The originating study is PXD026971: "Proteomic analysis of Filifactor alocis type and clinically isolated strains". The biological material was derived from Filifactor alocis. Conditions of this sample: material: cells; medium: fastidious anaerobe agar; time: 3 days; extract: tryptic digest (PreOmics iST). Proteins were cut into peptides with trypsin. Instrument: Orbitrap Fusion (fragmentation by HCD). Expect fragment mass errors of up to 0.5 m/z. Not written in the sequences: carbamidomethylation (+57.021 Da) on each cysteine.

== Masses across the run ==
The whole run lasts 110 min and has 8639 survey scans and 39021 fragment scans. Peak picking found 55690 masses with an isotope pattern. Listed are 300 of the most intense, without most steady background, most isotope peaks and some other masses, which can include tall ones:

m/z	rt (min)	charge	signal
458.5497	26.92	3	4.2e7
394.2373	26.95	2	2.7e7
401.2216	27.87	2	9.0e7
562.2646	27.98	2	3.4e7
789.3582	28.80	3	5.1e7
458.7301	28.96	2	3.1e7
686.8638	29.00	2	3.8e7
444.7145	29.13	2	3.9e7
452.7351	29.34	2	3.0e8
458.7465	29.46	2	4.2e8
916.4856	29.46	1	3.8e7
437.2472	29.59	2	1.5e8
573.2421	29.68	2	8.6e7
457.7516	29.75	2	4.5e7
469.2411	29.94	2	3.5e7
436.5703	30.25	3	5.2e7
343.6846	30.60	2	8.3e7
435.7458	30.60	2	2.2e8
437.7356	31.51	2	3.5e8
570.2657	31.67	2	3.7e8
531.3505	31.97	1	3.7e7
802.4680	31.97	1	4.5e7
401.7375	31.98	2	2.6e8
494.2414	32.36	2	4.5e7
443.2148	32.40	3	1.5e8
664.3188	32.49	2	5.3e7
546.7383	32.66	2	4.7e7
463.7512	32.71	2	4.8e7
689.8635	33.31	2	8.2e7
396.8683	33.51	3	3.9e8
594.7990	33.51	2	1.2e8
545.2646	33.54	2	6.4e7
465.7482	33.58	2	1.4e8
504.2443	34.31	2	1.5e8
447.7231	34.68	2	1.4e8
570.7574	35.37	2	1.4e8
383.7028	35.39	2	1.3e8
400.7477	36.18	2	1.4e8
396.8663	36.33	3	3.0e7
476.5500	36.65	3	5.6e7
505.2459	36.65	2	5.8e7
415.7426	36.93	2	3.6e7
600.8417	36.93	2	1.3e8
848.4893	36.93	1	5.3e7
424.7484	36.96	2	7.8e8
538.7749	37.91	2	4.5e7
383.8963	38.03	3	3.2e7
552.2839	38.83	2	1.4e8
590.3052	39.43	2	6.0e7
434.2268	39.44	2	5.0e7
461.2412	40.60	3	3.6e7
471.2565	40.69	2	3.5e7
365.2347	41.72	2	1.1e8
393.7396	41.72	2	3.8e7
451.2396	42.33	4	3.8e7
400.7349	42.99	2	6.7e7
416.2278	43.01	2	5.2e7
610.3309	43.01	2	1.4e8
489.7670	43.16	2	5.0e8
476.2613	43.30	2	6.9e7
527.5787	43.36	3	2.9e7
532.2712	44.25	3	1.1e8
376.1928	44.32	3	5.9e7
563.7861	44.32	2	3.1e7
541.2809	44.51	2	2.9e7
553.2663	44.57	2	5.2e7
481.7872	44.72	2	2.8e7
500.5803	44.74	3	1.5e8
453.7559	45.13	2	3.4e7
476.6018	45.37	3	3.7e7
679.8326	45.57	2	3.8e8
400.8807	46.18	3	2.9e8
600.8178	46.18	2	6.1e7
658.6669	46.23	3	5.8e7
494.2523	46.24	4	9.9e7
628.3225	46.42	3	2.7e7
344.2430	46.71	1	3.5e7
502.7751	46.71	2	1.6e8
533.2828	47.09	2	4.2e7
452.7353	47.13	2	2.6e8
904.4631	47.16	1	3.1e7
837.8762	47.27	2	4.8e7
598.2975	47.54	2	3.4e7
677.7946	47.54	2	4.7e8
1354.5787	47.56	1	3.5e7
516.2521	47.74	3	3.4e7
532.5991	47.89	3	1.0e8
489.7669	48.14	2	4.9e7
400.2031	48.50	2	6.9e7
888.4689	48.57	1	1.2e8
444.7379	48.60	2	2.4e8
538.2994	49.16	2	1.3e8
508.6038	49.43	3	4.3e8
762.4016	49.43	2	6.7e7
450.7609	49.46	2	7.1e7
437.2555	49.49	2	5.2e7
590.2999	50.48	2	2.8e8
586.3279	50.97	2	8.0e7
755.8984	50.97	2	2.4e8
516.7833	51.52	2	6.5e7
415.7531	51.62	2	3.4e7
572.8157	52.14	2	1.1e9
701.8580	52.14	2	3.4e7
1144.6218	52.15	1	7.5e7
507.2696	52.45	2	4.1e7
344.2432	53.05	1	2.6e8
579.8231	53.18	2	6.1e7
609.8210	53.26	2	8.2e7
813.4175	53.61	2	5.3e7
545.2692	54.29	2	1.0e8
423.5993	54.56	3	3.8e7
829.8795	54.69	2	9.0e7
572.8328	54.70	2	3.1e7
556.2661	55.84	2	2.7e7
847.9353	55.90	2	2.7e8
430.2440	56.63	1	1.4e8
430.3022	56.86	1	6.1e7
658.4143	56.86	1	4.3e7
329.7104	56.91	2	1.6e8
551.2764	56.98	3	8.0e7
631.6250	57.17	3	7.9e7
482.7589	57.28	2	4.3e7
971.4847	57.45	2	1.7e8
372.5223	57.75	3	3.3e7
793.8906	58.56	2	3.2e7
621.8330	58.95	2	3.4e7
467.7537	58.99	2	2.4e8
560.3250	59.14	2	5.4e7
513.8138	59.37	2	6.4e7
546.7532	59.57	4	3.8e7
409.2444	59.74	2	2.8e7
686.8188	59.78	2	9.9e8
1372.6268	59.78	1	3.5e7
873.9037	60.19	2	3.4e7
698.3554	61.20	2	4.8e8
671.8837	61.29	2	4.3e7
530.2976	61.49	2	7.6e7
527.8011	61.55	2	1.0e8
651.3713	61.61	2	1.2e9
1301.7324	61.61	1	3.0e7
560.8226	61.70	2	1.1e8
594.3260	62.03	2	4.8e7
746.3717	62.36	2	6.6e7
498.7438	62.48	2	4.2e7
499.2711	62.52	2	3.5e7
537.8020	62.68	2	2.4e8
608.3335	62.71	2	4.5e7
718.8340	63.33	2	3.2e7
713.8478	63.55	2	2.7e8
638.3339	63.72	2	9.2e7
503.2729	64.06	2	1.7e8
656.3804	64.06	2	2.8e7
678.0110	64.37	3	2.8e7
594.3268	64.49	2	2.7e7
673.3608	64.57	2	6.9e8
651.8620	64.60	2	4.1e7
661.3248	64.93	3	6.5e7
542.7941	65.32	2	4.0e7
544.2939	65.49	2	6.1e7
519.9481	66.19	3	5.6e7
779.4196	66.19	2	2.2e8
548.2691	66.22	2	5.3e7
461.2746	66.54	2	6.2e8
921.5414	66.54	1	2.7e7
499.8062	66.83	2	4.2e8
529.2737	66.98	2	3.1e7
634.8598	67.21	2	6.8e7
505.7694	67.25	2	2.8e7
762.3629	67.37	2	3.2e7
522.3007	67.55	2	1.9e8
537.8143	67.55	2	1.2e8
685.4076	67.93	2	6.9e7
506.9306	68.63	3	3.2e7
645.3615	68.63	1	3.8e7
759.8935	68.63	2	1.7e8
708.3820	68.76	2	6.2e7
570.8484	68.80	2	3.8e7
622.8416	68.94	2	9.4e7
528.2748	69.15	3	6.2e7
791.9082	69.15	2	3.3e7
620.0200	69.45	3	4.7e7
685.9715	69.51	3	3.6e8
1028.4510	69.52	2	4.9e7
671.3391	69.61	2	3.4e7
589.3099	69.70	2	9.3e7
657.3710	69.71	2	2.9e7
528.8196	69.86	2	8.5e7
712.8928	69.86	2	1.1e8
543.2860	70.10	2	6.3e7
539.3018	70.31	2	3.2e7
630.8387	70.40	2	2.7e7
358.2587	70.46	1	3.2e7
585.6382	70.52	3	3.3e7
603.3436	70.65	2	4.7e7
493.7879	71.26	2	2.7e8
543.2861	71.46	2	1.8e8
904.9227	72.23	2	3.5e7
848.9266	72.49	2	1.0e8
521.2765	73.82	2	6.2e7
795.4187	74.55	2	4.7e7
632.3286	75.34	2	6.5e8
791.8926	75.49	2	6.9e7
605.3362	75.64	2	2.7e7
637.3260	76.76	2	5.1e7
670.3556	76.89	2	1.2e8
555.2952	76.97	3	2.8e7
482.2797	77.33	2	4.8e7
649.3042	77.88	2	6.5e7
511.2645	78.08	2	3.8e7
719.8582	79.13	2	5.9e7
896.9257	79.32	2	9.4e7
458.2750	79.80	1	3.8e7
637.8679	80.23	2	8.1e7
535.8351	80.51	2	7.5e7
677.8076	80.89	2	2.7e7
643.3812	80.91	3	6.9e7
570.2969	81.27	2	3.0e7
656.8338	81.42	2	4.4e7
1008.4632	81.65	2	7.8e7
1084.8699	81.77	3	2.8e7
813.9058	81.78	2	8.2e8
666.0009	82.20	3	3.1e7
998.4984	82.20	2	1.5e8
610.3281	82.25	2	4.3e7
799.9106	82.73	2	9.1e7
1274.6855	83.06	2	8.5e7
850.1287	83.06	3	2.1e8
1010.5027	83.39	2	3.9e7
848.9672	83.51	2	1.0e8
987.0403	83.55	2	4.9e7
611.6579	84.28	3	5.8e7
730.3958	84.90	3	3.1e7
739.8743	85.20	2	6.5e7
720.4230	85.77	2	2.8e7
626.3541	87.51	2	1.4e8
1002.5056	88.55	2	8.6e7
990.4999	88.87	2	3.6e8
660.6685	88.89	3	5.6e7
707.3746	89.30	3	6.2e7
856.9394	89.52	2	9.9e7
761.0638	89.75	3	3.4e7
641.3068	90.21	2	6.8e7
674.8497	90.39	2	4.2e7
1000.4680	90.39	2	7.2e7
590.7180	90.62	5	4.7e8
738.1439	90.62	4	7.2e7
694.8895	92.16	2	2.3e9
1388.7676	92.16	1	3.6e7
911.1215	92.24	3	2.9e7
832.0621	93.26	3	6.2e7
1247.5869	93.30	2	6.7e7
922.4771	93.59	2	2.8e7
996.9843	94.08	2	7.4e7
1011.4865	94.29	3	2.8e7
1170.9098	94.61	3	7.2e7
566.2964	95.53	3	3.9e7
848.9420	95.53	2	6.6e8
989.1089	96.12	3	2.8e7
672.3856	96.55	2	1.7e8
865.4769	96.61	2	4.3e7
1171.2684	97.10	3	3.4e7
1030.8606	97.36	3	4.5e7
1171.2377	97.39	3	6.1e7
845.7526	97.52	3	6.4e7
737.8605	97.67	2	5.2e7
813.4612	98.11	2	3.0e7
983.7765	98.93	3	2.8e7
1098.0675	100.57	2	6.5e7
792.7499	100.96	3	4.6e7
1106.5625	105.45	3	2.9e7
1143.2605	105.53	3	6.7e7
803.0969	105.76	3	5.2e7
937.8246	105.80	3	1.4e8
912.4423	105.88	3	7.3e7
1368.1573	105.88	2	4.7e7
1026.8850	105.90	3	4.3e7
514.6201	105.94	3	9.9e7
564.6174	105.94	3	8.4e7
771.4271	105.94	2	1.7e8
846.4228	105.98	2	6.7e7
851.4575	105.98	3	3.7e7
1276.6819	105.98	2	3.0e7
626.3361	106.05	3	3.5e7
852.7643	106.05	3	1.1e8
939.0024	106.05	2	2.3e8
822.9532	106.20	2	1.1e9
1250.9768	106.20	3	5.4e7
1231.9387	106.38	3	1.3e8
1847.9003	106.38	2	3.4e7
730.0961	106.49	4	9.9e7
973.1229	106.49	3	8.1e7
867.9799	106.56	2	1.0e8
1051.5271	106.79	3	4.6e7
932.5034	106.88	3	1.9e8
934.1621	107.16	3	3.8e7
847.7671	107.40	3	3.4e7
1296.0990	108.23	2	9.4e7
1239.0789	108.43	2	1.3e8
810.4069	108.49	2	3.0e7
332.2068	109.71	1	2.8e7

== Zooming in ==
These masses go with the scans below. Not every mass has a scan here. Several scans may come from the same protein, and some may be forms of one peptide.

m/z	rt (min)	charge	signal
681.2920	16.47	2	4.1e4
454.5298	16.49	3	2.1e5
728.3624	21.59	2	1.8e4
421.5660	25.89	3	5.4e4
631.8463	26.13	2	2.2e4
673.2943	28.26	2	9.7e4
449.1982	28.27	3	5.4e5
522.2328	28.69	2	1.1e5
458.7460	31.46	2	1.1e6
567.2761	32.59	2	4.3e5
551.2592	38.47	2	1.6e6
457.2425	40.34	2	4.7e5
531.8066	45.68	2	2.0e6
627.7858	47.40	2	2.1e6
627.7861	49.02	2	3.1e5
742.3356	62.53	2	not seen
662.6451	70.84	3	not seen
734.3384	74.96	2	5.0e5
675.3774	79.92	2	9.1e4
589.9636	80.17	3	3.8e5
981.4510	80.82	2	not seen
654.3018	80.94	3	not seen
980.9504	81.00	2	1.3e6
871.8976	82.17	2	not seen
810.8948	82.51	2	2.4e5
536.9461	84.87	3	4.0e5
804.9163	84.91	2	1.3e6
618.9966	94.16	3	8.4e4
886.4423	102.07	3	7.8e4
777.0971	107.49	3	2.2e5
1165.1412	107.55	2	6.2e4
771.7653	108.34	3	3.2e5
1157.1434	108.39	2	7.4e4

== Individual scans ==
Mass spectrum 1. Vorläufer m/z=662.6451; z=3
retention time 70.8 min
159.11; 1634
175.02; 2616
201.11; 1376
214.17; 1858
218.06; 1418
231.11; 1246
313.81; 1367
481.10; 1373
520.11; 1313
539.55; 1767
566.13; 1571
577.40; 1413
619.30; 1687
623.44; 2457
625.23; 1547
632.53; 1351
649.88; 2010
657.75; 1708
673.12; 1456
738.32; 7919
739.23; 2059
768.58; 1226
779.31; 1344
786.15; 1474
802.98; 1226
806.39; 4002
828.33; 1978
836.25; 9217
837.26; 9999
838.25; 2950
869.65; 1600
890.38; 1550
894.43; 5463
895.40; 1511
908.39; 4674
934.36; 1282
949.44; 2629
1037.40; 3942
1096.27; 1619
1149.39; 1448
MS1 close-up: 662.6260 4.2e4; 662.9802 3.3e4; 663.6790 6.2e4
Assignments: 175.02 y1 +R | 623.44 y5 | 738.32 y6 +D | 837.26 y7 +V | 908.39 y8 +A | 1037.40 y9 +E | 779.31 b7 | 836.25 b8 +G | 949.44 b9 +I | 539.55 b10(2+) +E | 1149.39 b11 +A | 625.23 b12(2+) +V | 890.38 y8-18 | 566.13 b11-18(2+) | 739.23 y6+i | 838.25 y7+i
Best hit: SRYAGDEGIEAVDSFVDR - 0.99

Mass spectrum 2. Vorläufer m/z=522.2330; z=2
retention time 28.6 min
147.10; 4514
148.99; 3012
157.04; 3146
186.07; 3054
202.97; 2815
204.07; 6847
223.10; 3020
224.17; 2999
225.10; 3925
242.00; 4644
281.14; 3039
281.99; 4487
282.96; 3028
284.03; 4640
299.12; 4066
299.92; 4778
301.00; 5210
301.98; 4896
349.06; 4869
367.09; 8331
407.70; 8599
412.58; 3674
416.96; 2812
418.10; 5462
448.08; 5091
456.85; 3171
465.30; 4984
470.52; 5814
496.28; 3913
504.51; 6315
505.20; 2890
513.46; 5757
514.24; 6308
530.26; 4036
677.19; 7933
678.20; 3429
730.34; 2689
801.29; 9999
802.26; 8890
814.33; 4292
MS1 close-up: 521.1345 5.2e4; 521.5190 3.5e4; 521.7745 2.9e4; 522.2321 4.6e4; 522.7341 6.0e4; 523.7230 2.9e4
Assignments: 147.10 y1 +K | 204.07 y2 +G | 530.26 y4 +YY | 814.33 y6 +HF | 407.70 y6(2+) | 465.30 y7(2+) +D | 514.24 b4 | 186.07 y2-18 | 349.06 b3-18 or y3-18 | 367.09 b3 or y3 | 677.19 y5 or b5 | 513.46 precursor-18(2+)
Best hit: NDHFYYGK - 0.99

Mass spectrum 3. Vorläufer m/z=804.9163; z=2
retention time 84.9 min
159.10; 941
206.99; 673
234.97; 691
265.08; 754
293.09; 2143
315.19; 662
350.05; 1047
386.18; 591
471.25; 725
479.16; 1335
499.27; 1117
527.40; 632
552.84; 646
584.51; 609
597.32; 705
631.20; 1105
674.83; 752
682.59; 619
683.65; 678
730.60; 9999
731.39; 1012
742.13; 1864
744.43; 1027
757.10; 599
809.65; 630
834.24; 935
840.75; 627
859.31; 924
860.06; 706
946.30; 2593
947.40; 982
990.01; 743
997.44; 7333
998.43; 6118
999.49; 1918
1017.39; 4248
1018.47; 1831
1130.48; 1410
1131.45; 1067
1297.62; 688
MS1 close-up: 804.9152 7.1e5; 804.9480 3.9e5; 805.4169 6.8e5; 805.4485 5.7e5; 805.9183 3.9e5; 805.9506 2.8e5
Assignments: 631.20 y6 | 744.43 y7 +I | 859.31 y8 +D | 946.30 y9 +S | 1017.39 y10 +A | 1130.48 y11 +I | 350.05 b3 +SVY | 479.16 b4 +E | 159.10 a2 | 947.40 y9+i | 1018.47 y10+i | 1131.45 y11+i
Best hit: SVYEIASDISQGLAR - 0.99

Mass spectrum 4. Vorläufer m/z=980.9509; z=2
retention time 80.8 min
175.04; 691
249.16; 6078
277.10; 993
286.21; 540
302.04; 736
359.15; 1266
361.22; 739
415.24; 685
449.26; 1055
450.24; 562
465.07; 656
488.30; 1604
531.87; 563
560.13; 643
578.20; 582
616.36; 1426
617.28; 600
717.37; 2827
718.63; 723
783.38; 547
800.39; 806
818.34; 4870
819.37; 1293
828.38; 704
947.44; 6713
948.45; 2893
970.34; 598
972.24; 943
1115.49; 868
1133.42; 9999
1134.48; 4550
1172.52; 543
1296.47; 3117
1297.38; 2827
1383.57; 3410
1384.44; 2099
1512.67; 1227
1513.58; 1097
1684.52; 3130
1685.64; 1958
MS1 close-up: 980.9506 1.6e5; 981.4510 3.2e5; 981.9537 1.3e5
Assignments: 175.04 y1 +R | 359.15 y3 +AL | 488.30 y4 +E | 616.36 y5 +Q | 717.37 y6 +T | 818.34 y7 +T | 947.44 y8 +E | 1133.42 y9 +W | 1296.47 y10 +Y | 1383.57 y11 +S | 1512.67 y12 +E | 1684.52 y14 +GD | 277.10 b2 +YL | 449.26 b4 +GD | 578.20 b5 +E | 828.38 b7 +SY | 1115.49 y9-18 | 560.13 b5-18 | 249.16 a2 | 800.39 y7-18 or a7 | 617.28 y5+i | 819.37 y7+i | 948.45 y8+i | 1134.48 y9+i | 1297.38 y10+i | 1384.44 y11+i | 1513.58 y12+i | 1685.64 y14+i
Best hit: YLGDESYWETTQEALR - 0.99

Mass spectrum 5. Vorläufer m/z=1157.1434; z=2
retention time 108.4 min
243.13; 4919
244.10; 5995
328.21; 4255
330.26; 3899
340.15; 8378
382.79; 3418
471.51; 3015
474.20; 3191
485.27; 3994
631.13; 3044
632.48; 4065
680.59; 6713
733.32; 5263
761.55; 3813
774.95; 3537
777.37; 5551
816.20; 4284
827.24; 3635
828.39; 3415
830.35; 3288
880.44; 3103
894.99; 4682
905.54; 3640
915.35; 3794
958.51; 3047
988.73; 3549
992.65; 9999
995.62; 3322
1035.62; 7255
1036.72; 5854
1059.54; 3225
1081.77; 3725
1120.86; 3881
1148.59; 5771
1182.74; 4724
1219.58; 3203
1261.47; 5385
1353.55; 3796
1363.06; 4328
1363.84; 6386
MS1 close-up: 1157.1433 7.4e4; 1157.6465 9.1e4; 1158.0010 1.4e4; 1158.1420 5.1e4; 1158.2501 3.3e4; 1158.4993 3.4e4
Assignments: 244.10 y2 +PK | 680.59 y6 | 1035.62 y10 | 1363.06 y13 +DVI | 243.13 b2-18 | 485.27 b4-18 | 733.32 b6-18 | 1036.72 y10+i
Best hit: EMELFTTVDVIGQGLPLLLPK - 0.90

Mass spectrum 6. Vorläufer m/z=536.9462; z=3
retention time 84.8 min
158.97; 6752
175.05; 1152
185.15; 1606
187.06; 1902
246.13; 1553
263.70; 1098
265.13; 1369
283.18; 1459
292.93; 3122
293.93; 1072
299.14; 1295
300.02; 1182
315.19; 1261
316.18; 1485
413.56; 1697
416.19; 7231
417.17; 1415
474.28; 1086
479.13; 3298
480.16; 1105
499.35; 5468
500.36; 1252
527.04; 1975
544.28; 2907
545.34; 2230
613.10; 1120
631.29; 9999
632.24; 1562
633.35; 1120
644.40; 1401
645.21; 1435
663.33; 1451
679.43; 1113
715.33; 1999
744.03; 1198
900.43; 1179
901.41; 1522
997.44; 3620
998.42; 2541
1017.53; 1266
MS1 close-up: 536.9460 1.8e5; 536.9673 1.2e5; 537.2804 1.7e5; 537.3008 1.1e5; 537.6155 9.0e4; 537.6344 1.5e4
Same neutral mass as scan 3, at another charge and at about the same time. The peaks in common include that scan's b4, y6 and y10.
Assignments: 175.05 y1 +R | 246.13 y2 +A | 416.19 y4 +GL | 544.28 y5 +Q | 631.29 y6 +S | 316.18 y6(2+) | 1017.53 y10 | 187.06 b2 +SV | 479.13 b4 +YE | 663.33 b6 +IA | 645.21 b6-18 | 158.97 a2 | 417.17 y4+i | 480.16 b4+i | 632.24 y6+i
Best hit: SVYEIASDISQGLAR - 0.99

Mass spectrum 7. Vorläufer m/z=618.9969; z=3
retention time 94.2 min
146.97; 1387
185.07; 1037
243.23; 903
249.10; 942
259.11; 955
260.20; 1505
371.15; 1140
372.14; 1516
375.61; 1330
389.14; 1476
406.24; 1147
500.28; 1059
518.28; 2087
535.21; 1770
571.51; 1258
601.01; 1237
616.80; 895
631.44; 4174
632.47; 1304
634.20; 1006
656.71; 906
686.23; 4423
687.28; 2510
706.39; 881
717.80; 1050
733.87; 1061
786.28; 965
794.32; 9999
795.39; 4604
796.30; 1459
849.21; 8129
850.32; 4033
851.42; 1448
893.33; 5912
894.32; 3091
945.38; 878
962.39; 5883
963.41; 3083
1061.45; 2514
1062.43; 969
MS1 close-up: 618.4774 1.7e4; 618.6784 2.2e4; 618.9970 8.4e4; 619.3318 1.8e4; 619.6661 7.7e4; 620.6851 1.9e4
Assignments: 146.97 y1 +K | 260.20 y2 +I | 389.14 y3 +E | 518.28 y4 +E | 631.44 y5 +L | 794.32 y6 +Y | 893.33 y7 +V | 500.28 b4 | 686.23 b6 +AD | 849.21 b7 +Y | 962.39 b8 +L | 1061.45 b9 +V | 733.87 b12(2+) +YLE | 371.15 y3-18 | 372.14 y3-17 | 632.47 y5+i | 687.28 b6+i | 795.39 y6+i | 850.32 b7+i | 894.32 y7+i | 963.41 b8+i | 1062.43 b9+i
Best hit: KEELADYLVYLEEIK - 0.99

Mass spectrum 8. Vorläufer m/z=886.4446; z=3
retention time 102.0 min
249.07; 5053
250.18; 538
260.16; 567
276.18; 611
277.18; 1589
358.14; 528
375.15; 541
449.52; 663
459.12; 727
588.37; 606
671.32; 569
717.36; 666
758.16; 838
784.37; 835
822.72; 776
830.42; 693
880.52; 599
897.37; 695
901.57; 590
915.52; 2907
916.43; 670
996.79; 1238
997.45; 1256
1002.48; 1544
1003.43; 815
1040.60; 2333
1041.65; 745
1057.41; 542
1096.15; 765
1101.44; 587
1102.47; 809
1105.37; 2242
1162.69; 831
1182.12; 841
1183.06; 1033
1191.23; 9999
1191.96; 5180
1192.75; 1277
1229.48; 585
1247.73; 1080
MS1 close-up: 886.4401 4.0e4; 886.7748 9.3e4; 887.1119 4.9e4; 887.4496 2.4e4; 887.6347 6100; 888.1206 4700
Assignments: 276.18 y2 +EK | 375.15 y3 +V | 758.16 y13(2+) | 822.72 y14(2+) +E | 915.52 y15(2+) +W | 996.79 y16(2+) +Y | 1040.60 y17(2+) +S | 1105.37 y18(2+) +E | 1162.69 y19(2+) +D | 1191.23 y20(2+) +G | 277.18 b2 +YL | 1191.96 b20(2+) | 1096.15 y18-18(2+) | 1182.12 y20-18(2+) | 249.07 a2 | 880.52 precursor-18(3+)
Best hit: YLGDESYWETTQEALRNILVEK - 0.99

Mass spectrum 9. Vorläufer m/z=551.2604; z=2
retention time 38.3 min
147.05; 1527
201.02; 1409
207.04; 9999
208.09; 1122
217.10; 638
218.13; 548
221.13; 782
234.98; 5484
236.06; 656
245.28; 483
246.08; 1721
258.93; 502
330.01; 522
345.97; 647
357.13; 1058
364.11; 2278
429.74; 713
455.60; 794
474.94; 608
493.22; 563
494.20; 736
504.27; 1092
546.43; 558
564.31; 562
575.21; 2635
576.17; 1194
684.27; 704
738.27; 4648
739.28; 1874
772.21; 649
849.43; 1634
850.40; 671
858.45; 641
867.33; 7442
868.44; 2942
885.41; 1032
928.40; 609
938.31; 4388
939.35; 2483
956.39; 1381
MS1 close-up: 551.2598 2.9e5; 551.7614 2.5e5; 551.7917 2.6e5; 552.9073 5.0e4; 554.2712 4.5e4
Assignments: 147.05 y1 +K | 246.08 y2 +V | 504.27 y4 +EE | 575.21 y5 +A | 738.27 y6 +Y | 867.33 y7 +E | 938.31 y8 +A | 234.98 b2 +YA | 364.11 b3 +E | 357.13 y3-18 | 217.10 b2-18 | 345.97 b3-18 | 207.04 a2 | 576.17 y5+i | 739.28 y6+i | 868.44 y7+i | 939.35 y8+i
Best hit: YAEYAEEVK - 0.99

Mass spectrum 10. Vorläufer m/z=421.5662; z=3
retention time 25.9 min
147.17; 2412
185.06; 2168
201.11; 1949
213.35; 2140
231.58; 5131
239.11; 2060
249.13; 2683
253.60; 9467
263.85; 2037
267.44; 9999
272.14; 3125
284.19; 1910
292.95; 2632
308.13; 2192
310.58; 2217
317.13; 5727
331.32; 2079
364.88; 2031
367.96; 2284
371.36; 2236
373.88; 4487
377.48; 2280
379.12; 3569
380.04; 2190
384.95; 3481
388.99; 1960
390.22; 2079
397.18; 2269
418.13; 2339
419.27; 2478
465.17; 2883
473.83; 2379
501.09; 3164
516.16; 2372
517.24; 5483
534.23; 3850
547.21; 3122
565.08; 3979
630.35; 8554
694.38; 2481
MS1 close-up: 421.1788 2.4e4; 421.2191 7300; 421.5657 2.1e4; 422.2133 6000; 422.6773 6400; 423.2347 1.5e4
Assignments: 147.17 y1 +K | 517.24 y5 | 630.35 y6 +L | 239.11 b2 +HT | 397.18 b4 +AS | 534.23 b5 +H | 373.88 b7(2+) +VL | 473.83 b9(2+) +AE | 379.12 b4-18 | 516.16 b5-18 | 308.13 b6-18(2+) | 317.13 y3 or b6(2+)
Best hit: HTASHVLAEAVK - 0.99

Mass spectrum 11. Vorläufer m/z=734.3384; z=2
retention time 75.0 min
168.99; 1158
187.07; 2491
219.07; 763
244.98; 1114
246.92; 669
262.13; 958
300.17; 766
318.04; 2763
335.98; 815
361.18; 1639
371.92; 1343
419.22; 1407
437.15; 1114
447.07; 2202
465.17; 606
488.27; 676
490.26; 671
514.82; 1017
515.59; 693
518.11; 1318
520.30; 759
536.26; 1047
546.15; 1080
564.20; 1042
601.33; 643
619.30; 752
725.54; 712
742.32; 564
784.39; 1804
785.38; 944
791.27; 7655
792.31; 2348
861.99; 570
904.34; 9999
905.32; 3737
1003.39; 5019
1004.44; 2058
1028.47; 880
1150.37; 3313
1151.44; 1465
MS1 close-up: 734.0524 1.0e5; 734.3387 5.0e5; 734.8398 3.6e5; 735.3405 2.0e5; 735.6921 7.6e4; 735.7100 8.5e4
Assignments: 262.13 y2 +DK | 361.18 y3 +V | 490.26 y4 +E | 619.30 y5 +E | 791.27 y7 +GD | 904.34 y8 +L | 1003.39 y9 +V | 1150.37 y10 +F | 187.07 b2 +EG | 318.04 b3 +M | 465.17 b4 +F | 564.20 b5 +V | 244.98 y2-17 | 601.33 y5-18 | 168.99 b2-18 | 300.17 b3-18 | 447.07 b4-18 | 546.15 b5-18 | 437.15 a4 | 536.26 a5 | 792.31 y7+i | 905.32 y8+i | 1004.44 y9+i | 1151.44 y10+i
Best hit: EGMFVLGDEEVDK - 0.99

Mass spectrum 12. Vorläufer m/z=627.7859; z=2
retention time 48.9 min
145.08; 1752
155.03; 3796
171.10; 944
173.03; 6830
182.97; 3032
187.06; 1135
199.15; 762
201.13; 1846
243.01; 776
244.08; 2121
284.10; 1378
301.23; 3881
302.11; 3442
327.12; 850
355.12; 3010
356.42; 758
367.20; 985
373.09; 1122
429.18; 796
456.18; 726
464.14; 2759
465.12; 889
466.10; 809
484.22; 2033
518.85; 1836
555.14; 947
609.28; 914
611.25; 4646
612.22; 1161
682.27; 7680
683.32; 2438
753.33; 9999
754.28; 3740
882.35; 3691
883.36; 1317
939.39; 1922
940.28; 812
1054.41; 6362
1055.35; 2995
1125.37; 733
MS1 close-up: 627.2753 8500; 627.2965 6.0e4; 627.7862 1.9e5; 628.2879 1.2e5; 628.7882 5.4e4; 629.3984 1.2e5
Assignments: 244.08 y2 +PK | 301.23 y3 +G | 464.14 y4 +Y | 611.25 y5 +F | 682.27 y6 +A | 753.33 y7 +A | 882.35 y8 +E | 939.39 y9 +G | 1054.41 y10 +D | 1125.37 y11 +A | 201.13 b2 +EA | 373.09 b4 +DG | 284.10 y3-17 | 518.85 y10-18(2+) | 182.97 b2-18 | 355.12 b4-18 | 484.22 b5-18 | 555.14 b6-18 | 173.03 a2 | 465.12 y4+i | 612.22 y5+i | 683.32 y6+i | 754.28 y7+i | 883.36 y8+i | 940.28 y9+i | 1055.35 y10+i
Best hit: EADGEAAFYGPK - 0.99

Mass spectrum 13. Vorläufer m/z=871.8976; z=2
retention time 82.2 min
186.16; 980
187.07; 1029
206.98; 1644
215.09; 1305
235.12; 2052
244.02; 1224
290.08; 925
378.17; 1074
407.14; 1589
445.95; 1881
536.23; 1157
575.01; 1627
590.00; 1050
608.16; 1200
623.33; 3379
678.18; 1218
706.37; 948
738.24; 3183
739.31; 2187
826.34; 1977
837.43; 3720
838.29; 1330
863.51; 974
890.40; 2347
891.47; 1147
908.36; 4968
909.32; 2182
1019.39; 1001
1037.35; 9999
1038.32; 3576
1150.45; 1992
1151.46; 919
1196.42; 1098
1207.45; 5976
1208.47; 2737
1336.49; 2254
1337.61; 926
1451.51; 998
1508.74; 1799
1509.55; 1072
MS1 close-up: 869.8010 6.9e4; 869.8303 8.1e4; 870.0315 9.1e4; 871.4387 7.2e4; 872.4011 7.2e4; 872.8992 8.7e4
Against scan 1, this peptide measures about 243.13 Da lighter. The peaks in common include scan 1's y5, y6, y7, y8 and y9. Moved by the same mass: scan 1's b9 to 706.37 (b7 here).
Assignments: 290.08 y2 +DR | 623.33 y5 +SFV | 738.24 y6 +D | 837.43 y7 +V | 908.36 y8 +A | 1037.35 y9 +E | 1150.45 y10 +I | 1451.51 y13 +DEG | 1508.74 y14 +G | 235.12 b2 +YA | 407.14 b4 +GD | 706.37 b7 +EGI | 890.40 y8-18 | 1019.39 y9-18 | 575.01 b6-18 | 206.98 a2 | 678.18 a7 | 536.23 y4 or b5 | 1207.45 y11 or b12 | 1336.49 y12 or b13-18 | 838.29 y7+i | 891.47 y8-18+i | 909.32 y8+i | 1038.32 y9+i | 1151.46 y10+i | 1509.55 y14+i
Best hit: YAGDEGIEAVDSFVDR - 0.99

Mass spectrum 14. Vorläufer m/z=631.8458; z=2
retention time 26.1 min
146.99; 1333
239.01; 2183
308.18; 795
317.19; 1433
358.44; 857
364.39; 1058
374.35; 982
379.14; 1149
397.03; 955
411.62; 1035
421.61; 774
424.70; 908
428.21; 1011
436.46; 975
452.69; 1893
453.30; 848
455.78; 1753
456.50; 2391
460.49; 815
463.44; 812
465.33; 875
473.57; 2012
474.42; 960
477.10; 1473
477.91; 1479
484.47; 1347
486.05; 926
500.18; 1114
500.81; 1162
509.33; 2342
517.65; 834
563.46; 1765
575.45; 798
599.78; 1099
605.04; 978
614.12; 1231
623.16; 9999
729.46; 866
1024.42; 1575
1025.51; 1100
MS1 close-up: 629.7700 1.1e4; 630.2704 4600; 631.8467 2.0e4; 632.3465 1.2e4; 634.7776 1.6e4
Same neutral mass as scan 10, at another charge and at about the same time. The peaks in common include that scan's b2, b4 and y1.
Assignments: 146.99 y1 +K | 317.19 y3 +AV | 729.46 y7 | 477.10 y9(2+) +SH | 1024.42 y10 +A | 563.46 y11(2+) +T | 239.01 b2 +HT | 397.03 b4 +AS | 509.33 b10(2+) | 428.21 y4-18 | 379.14 b4-18 | 308.18 b6-18(2+) | 623.16 precursor-18(2+) | 1025.51 y10+i
Best hit: HTASHVLAEAVK - 0.99

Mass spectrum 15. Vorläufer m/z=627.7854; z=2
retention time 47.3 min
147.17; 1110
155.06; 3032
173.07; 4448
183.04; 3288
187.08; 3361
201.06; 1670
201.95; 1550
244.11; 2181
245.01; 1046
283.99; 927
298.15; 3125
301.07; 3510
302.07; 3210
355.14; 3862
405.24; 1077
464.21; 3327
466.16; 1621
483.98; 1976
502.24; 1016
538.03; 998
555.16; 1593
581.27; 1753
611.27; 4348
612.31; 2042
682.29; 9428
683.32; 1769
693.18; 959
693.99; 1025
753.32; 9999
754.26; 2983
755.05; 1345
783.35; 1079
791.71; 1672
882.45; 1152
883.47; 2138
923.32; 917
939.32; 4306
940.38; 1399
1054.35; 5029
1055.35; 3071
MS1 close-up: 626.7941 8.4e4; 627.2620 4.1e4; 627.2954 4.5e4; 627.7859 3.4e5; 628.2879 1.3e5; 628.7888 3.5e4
Same precursor as scan 12, but 2 min earlier. The peaks in common include that scan's y3, y4, y5, y6, y7, y8, y9 and y10.
Assignments: 147.17 y1 +K | 244.11 y2 +P | 301.07 y3 +G | 464.21 y4 +Y | 611.27 y5 +F | 682.29 y6 +A | 753.32 y7 +A | 882.45 y8 +E | 939.32 y9 +G | 1054.35 y10 +D | 201.06 b2 +EA | 502.24 b5 +DGE | 183.04 b2-18 | 355.14 b4-18 | 483.98 b5-18 | 555.16 b6-18 | 173.07 a2 | 612.31 y5+i | 683.32 y6+i | 754.26 y7+i | 940.38 y9+i | 1055.35 y10+i
Best hit: EADGEAAFYGPK - 0.99

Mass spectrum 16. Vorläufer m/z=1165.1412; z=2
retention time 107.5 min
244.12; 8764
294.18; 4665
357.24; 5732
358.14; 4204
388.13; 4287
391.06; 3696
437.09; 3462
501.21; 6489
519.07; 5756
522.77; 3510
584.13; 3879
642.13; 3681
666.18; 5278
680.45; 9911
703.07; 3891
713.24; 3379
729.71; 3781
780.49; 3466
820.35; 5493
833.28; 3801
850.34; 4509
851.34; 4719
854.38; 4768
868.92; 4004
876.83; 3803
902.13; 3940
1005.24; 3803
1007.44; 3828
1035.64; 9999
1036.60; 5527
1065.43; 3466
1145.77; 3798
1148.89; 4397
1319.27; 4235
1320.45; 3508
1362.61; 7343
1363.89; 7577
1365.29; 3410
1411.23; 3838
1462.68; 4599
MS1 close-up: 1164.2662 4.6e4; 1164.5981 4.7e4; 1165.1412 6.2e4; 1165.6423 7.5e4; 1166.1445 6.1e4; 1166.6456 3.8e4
Against scan 5, this peptide measures about 16.00 Da heavier. Shared peaks include scan 5's y2, y6, y10 and y13.
Assignments: 244.12 y2 +PK | 357.24 y3 +L | 680.45 y6 +PLL | 1035.64 y10 | 1148.89 y11 +I | 1362.61 y13 +DV | 519.07 b4 | 666.18 b5 +F | 388.13 b3-18 | 501.21 b4-18 | 850.34 b7-18 or y8 | 1036.60 y10+i
Best hit: EM(ox)ELFTTVDVIGQGLPLLLPK - 0.90

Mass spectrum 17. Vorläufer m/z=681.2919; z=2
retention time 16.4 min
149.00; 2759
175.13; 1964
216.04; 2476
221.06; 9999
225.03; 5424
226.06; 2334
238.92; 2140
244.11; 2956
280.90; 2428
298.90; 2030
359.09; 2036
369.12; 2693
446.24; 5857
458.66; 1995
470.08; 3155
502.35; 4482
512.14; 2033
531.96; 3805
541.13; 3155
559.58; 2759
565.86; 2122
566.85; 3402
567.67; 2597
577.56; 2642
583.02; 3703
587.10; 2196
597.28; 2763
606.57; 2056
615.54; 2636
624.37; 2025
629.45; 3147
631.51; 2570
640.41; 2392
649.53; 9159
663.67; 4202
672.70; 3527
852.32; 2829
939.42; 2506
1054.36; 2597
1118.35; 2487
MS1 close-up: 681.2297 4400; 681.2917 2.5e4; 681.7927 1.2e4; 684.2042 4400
Assignments: 175.13 y1 +R | 502.35 y9(2+) | 1118.35 y10 +D | 624.37 y11(2+) +E | 244.11 b2 +NE | 359.09 b3 +D | 216.04 a2 | 446.24 y4 or b4 | 458.66 y8(2+) or b8(2+) | 672.70 precursor-18(2+)
Best hit: NEDSGEM(ox)HGLTR - 0.99

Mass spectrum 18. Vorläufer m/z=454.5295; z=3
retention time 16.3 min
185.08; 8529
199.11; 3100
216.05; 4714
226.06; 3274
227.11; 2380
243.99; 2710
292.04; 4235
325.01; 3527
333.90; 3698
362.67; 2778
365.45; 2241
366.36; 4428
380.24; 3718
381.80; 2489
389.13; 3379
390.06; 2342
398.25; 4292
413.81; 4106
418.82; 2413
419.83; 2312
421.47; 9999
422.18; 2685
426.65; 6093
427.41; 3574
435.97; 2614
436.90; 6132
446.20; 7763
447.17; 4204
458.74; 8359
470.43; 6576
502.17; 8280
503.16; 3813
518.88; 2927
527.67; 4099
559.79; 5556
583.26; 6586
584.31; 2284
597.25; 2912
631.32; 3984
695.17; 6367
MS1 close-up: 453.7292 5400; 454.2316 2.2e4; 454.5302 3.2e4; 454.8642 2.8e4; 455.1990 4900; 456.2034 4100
Assignments: 389.13 y3 +LTR | 446.20 y4 +G | 583.26 y5 +H | 365.45 y6(2+) +M(ox) | 502.17 y9(2+) +SGE | 559.79 y10(2+) +D | 243.99 b2 +NE | 226.06 b2-18 | 216.05 a2 | 458.74 b8(2+) or y8(2+) | 584.31 y5+i
Best hit: NEDSGEM(ox)HGLTR - 0.99

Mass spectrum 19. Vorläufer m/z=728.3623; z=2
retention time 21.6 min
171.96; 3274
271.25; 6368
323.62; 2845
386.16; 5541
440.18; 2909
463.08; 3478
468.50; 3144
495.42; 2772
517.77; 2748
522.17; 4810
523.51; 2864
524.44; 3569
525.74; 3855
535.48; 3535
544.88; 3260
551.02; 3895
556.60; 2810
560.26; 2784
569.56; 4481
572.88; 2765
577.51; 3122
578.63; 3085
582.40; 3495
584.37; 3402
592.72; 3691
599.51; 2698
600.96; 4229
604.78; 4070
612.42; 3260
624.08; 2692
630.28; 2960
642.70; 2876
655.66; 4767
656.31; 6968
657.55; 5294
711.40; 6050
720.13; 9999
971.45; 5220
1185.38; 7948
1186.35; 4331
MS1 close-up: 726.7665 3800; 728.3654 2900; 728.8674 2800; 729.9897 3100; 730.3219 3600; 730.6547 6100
Assignments: 656.31 y5 | 971.45 y8 +TVD | 1185.38 y10 +DV | 642.70 y11(2+) +V | 171.96 b2 +NG | 271.25 b3 +V | 386.16 b4 +D | 720.13 precursor-17(2+) | 1186.35 y10+i
Best hit: NGVDVTVDHRSEK - 0.85

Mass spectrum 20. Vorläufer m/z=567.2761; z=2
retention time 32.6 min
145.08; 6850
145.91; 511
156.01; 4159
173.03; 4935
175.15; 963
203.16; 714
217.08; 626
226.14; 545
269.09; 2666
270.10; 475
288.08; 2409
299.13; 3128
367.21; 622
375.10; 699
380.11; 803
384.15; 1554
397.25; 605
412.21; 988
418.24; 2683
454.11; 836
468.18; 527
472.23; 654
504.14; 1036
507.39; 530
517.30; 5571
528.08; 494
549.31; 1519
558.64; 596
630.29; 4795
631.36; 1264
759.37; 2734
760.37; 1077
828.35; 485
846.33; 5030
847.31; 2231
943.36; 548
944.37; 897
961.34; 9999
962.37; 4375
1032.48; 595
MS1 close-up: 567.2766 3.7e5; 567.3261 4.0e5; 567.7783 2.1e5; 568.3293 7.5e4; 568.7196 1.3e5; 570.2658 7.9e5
Assignments: 175.15 y1 +R | 418.24 y3 +NE | 517.30 y4 +V | 630.29 y5 +I | 759.37 y6 +E | 380.11 y6(2+) | 846.33 y7 +S | 961.34 y8 +D | 1032.48 y9 +A | 173.03 b2 +TA | 288.08 b3 +D | 375.10 b4 +S | 504.14 b5 +E | 828.35 y7-18 | 943.36 y8-18 | 944.37 y8-17 | 472.23 y8-18(2+) | 145.08 a2 | 631.36 y5+i | 760.37 y6+i | 847.31 y7+i | 962.37 y8+i
Best hit: TADSEIVNER - 0.99

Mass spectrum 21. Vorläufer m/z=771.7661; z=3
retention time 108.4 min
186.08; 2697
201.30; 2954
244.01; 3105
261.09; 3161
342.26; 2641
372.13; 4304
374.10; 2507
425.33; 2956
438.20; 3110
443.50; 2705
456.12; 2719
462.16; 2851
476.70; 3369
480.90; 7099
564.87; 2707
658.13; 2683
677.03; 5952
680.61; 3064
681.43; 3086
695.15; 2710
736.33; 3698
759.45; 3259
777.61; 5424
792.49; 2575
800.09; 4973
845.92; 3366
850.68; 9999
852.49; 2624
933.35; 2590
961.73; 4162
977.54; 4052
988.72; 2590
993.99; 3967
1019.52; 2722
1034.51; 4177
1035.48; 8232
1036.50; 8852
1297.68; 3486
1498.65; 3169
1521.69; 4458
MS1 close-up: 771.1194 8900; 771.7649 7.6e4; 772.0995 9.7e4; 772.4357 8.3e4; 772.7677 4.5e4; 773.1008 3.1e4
Assignments: 244.01 y2 +PK | 680.61 y6 | 850.68 y8 +GL | 261.09 b2 +EM | 852.49 b7 | 372.13 b3-18 | 933.35 b8-18 | 1035.48 b19(2+) or y10
Best hit: EMELFTTVDVIGQGLPLLLPK - 0.90

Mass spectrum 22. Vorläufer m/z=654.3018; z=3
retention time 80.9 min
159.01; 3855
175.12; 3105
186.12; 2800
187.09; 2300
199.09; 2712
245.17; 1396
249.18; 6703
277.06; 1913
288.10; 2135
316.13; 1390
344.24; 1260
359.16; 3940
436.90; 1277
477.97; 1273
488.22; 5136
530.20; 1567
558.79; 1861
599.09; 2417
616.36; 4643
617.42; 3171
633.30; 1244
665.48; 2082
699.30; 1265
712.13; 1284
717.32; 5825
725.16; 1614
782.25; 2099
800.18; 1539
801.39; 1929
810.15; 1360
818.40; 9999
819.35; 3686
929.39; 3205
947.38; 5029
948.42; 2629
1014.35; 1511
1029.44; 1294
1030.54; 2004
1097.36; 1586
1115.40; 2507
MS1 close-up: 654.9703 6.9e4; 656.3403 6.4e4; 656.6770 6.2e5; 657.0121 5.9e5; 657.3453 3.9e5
Same neutral mass as scan 4, in a different charge state and at about the same time. The peaks in common include that scan's b2, y1, y3, y4, y5, y6, y7 and y8.
Assignments: 175.12 y1 +R | 288.10 y2 +L | 359.16 y3 +A | 488.22 y4 +E | 616.36 y5 +Q | 717.32 y6 +T | 818.40 y7 +T | 947.38 y8 +E | 277.06 b2 +YL | 1014.35 b8 | 699.30 y6-18 | 801.39 y7-17 | 316.13 b3-18 | 249.18 a2 | 159.01 imm W | 819.35 y7+i | 948.42 y8+i
Best hit: YLGDESYWETTQEALR - 0.99

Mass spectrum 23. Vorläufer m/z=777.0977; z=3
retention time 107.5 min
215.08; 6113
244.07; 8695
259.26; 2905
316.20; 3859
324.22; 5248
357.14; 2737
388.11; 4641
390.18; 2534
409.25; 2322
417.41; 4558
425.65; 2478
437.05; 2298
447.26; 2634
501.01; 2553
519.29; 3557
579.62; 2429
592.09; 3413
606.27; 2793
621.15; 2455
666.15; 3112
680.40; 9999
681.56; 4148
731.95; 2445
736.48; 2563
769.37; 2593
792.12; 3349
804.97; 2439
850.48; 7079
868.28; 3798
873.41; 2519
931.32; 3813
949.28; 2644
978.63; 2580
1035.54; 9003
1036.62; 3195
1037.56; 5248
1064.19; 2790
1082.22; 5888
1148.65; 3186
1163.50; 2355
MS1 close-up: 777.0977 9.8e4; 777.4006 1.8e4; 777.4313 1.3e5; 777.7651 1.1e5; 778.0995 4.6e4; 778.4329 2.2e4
The same neutral mass as scan 16, in a different charge state and at about the same time. Shared peaks include that scan's b5, y2, y3, y6, y10 and y11.
Assignments: 244.07 y2 +PK | 357.14 y3 +L | 680.40 y6 +PLL | 850.48 y8 +GL | 978.63 y9 +Q | 1035.54 y10 +G | 1148.65 y11 +I | 666.15 b5 | 868.28 b7 +TT | 949.28 b8-18 | 1163.50 b10-18 | 425.65 y8(2+) or b7-18(2+) | 681.56 y6+i | 1036.62 y10+i
Best hit: EM(ox)ELFTTVDVIGQGLPLLLPK - 0.99

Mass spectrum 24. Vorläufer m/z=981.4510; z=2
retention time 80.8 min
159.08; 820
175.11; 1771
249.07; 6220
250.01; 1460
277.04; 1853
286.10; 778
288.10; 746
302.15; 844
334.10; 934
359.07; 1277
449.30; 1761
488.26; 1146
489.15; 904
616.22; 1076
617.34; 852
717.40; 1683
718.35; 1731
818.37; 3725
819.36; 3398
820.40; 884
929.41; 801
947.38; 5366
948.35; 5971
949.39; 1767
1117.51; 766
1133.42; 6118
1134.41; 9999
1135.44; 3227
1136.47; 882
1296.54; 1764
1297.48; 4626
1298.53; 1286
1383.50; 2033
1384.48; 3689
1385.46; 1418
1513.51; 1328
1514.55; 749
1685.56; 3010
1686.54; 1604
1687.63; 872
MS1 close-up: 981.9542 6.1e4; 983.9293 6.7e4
Assignments: 175.11 y1 +R | 288.10 y2 +L | 359.07 y3 +A | 488.26 y4 +E | 616.22 y5 +Q | 717.40 y6 +T | 818.37 y7 +T | 947.38 y8 +E | 1133.42 y9 +W | 1296.54 y10 +Y | 1383.50 y11 +S | 277.04 b2 +YL | 334.10 b3 +G | 449.30 b4 +D | 929.41 y8-18 | 249.07 a2 | 159.08 imm W
Best hit: YLGDESYWETTQEALR picked at isotope +1 - 0.98

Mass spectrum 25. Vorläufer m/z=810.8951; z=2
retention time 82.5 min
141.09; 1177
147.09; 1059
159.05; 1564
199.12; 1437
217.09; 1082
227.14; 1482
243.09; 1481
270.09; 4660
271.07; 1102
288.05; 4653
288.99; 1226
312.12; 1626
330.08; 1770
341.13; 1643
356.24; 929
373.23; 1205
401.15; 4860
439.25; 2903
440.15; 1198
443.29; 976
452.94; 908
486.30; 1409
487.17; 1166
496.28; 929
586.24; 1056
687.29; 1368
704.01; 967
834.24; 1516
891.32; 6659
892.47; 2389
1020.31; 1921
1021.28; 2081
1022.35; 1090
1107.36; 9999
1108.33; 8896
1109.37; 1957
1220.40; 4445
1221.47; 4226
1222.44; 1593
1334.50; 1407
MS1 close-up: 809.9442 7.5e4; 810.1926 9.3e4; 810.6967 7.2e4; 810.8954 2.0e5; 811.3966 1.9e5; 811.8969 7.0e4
Assignments: 147.09 y1 +K | 439.25 y3 +YE | 586.24 y4 +F | 687.29 y5 +T | 834.24 y6 +F | 891.32 y7 +G | 1020.31 y8 +E | 1107.36 y9 +S | 1220.40 y10 +L | 159.05 b2 +AS | 288.05 b3 +E | 401.15 b4 +L | 141.09 b2-18 | 270.09 b3-18 | 496.28 b5-18 | 373.23 a4 | 486.30 a5 | 440.15 y3+i | 892.47 y7+i | 1108.33 y9+i | 1221.47 y10+i
Best hit: ASELLSEGFTFYEK - 0.99

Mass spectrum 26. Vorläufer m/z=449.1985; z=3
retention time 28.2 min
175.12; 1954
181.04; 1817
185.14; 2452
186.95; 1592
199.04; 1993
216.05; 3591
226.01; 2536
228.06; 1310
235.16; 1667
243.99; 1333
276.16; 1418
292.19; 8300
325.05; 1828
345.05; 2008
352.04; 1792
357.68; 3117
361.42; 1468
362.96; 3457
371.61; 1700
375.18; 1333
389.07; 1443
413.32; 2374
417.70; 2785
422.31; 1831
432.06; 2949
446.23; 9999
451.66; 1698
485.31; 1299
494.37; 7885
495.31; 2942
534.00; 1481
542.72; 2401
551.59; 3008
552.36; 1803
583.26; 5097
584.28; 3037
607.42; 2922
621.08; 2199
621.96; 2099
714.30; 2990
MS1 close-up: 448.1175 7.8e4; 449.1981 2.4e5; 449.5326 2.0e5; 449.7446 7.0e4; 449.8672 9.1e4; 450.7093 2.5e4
Compared with scan 18, this peptide measures about 15.99 Da lighter. Shared peaks include scan 18's b2, y3, y4 and y5. Moved by the same mass, divided by the ion's charge: scan 18's y6(2+) to 357.68, y9(2+) to 494.37, y10(2+) to 551.59.
Assignments: 175.12 y1 +R | 276.16 y2 +T | 389.07 y3 +L | 446.23 y4 +G | 583.26 y5 +H | 292.19 y5(2+) | 714.30 y6 +M | 357.68 y6(2+) | 422.31 y7(2+) +E | 494.37 y9(2+) +SG | 551.59 y10(2+) +D | 243.99 b2 +NE | 226.01 b2-18 | 216.05 a2
Best hit: NEDSGEMHGLTR - 0.99

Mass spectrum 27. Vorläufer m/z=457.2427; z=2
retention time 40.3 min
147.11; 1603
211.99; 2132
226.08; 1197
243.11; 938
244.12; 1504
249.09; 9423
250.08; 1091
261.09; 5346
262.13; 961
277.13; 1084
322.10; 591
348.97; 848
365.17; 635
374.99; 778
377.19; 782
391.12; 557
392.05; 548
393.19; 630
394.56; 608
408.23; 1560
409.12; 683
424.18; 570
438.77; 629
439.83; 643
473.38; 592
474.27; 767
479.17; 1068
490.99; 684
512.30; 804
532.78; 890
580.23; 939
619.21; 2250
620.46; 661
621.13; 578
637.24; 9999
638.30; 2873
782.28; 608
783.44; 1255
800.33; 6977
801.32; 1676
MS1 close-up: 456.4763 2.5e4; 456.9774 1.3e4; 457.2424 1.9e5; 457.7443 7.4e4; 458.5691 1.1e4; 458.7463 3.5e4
Assignments: 147.11 y1 +K | 261.09 y2 +N | 408.23 y3 +F | 479.17 y4 +A | 580.23 y5 +T | 637.24 y6 +G | 800.33 y7 +Y | 277.13 b2 +IY | 243.11 y2-18 | 244.12 y2-17 | 391.12 y3-17 | 619.21 y6-18 | 782.28 y7-18 | 249.09 a2 | 638.30 y6+i | 801.32 y7+i
Best hit: IYGTAFNK - 0.99

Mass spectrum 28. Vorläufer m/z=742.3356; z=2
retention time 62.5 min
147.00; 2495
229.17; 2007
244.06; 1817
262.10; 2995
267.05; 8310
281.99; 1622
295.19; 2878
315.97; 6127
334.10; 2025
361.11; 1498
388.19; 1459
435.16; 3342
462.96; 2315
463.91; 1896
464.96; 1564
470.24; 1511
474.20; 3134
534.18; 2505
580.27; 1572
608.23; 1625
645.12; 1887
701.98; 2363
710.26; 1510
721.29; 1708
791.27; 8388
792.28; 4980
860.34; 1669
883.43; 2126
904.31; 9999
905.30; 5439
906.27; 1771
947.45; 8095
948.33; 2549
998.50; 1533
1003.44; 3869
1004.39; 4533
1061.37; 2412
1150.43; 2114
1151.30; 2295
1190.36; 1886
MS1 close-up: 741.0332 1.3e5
Compared with scan 11, the neutral mass is about 15.99 Da heavier. The peaks in common include that scan's y2, y3, y7, y8, y9 and y10. Moved by the same mass: scan 11's b3 to 334.10, b5 to 580.27.
Assignments: 147.00 y1 +K | 262.10 y2 +D | 361.11 y3 +V | 791.27 y7 | 904.31 y8 +L | 1003.44 y9 +V | 1150.43 y10 +F | 334.10 b3 +EGM(ox) | 580.27 b5 +FV | 244.06 y2-18 | 315.97 b3-18 | 462.96 b4-18 | 792.28 y7+i | 905.30 y8+i
Best hit: EGM(ox)FVLGDEEVDK - 0.99

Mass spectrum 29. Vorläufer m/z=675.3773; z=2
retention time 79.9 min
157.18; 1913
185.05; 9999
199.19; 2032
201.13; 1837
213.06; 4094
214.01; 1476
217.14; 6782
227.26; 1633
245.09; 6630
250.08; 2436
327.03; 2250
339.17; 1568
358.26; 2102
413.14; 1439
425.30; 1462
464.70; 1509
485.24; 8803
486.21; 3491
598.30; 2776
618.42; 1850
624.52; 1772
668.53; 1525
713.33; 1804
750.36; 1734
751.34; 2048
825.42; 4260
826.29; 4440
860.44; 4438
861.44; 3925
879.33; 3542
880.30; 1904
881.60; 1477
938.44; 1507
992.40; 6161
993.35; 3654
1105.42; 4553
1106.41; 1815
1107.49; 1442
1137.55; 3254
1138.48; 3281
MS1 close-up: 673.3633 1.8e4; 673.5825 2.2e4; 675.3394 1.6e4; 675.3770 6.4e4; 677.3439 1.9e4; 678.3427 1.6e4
Assignments: 485.24 y4 | 598.30 y5 +I | 713.33 y6 +D | 860.44 y7 +F | 1137.55 y9 +NY | 213.06 b2 +IV | 327.03 b3 +N | 185.05 a2 | 486.21 y4+i
Best hit: IVNYFDIPIQK - 0.99

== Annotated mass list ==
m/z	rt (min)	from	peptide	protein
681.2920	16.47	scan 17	NEDSGEM(ox)HGLTR	thrS
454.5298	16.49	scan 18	NEDSGEM(ox)HGLTR	thrS
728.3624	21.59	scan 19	NGVDVTVDHRSEK	thrS
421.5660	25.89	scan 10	HTASHVLAEAVK	thrS
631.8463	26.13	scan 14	HTASHVLAEAVK	thrS
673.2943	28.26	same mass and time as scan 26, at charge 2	NEDSGEMHGLTR	thrS
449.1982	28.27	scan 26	NEDSGEMHGLTR	thrS
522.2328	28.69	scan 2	NDHFYYGK	Uncharacterized protein (D6GPP9)
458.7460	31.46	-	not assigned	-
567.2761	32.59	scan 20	TADSEIVNER	Uncharacterized protein (D6GPP9)
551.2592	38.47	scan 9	YAEYAEEVK	thrS
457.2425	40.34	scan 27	IYGTAFNK	thrS
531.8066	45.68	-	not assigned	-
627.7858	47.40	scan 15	EADGEAAFYGPK	thrS
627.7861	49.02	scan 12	EADGEAAFYGPK	thrS
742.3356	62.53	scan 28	EGM(ox)FVLGDEEVDK	thrS
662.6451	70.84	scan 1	SRYAGDEGIEAVDSFVDR	thrS
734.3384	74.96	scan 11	EGMFVLGDEEVDK	thrS
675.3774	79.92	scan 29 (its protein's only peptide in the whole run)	IVNYFDIPIQK	SLH domain-containing protein (D6GTF3) (rests on one peptide)
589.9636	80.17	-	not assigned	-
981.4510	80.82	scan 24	YLGDESYWETTQEALR picked at isotope +1	thrS
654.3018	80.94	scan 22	YLGDESYWETTQEALR	thrS
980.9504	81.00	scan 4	YLGDESYWETTQEALR	thrS
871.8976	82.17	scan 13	YAGDEGIEAVDSFVDR	thrS
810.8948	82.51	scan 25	ASELLSEGFTFYEK	Uncharacterized protein (D6GPP9)
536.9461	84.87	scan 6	SVYEIASDISQGLAR	thrS
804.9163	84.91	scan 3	SVYEIASDISQGLAR	thrS
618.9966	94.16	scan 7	KEELADYLVYLEEIK	thrS
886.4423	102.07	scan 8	YLGDESYWETTQEALRNILVEK	thrS
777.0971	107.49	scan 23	EM(ox)ELFTTVDVIGQGLPLLLPK	thrS
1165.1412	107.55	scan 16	EM(ox)ELFTTVDVIGQGLPLLLPK	thrS
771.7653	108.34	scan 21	EMELFTTVDVIGQGLPLLLPK	thrS
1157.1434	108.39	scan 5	EMELFTTVDVIGQGLPLLLPK	thrS

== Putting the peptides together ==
- Scans 1, 3, 4, 5, 6, 7, 8, 9, 10, 11, 12, 13, 14, 15, 16, 17, 18, 19, 21, 22, 23, 24, 26, 27 and 28: 14 peptides of Threonine--tRNA ligase (thrS, D6GSX3). These scans cover residues 18-32, 72-83, 216-238, 248-268, 315-327, 367-378, 435-456, 462-473, 559-567, 573-585 and 618-635 of its 655 residues.
- Scans 2, 20 and 25: 3 peptides of Uncharacterized protein (HMPREF0389_00672, D6GPP9). These scans cover residues 182-213 of its 339 residues.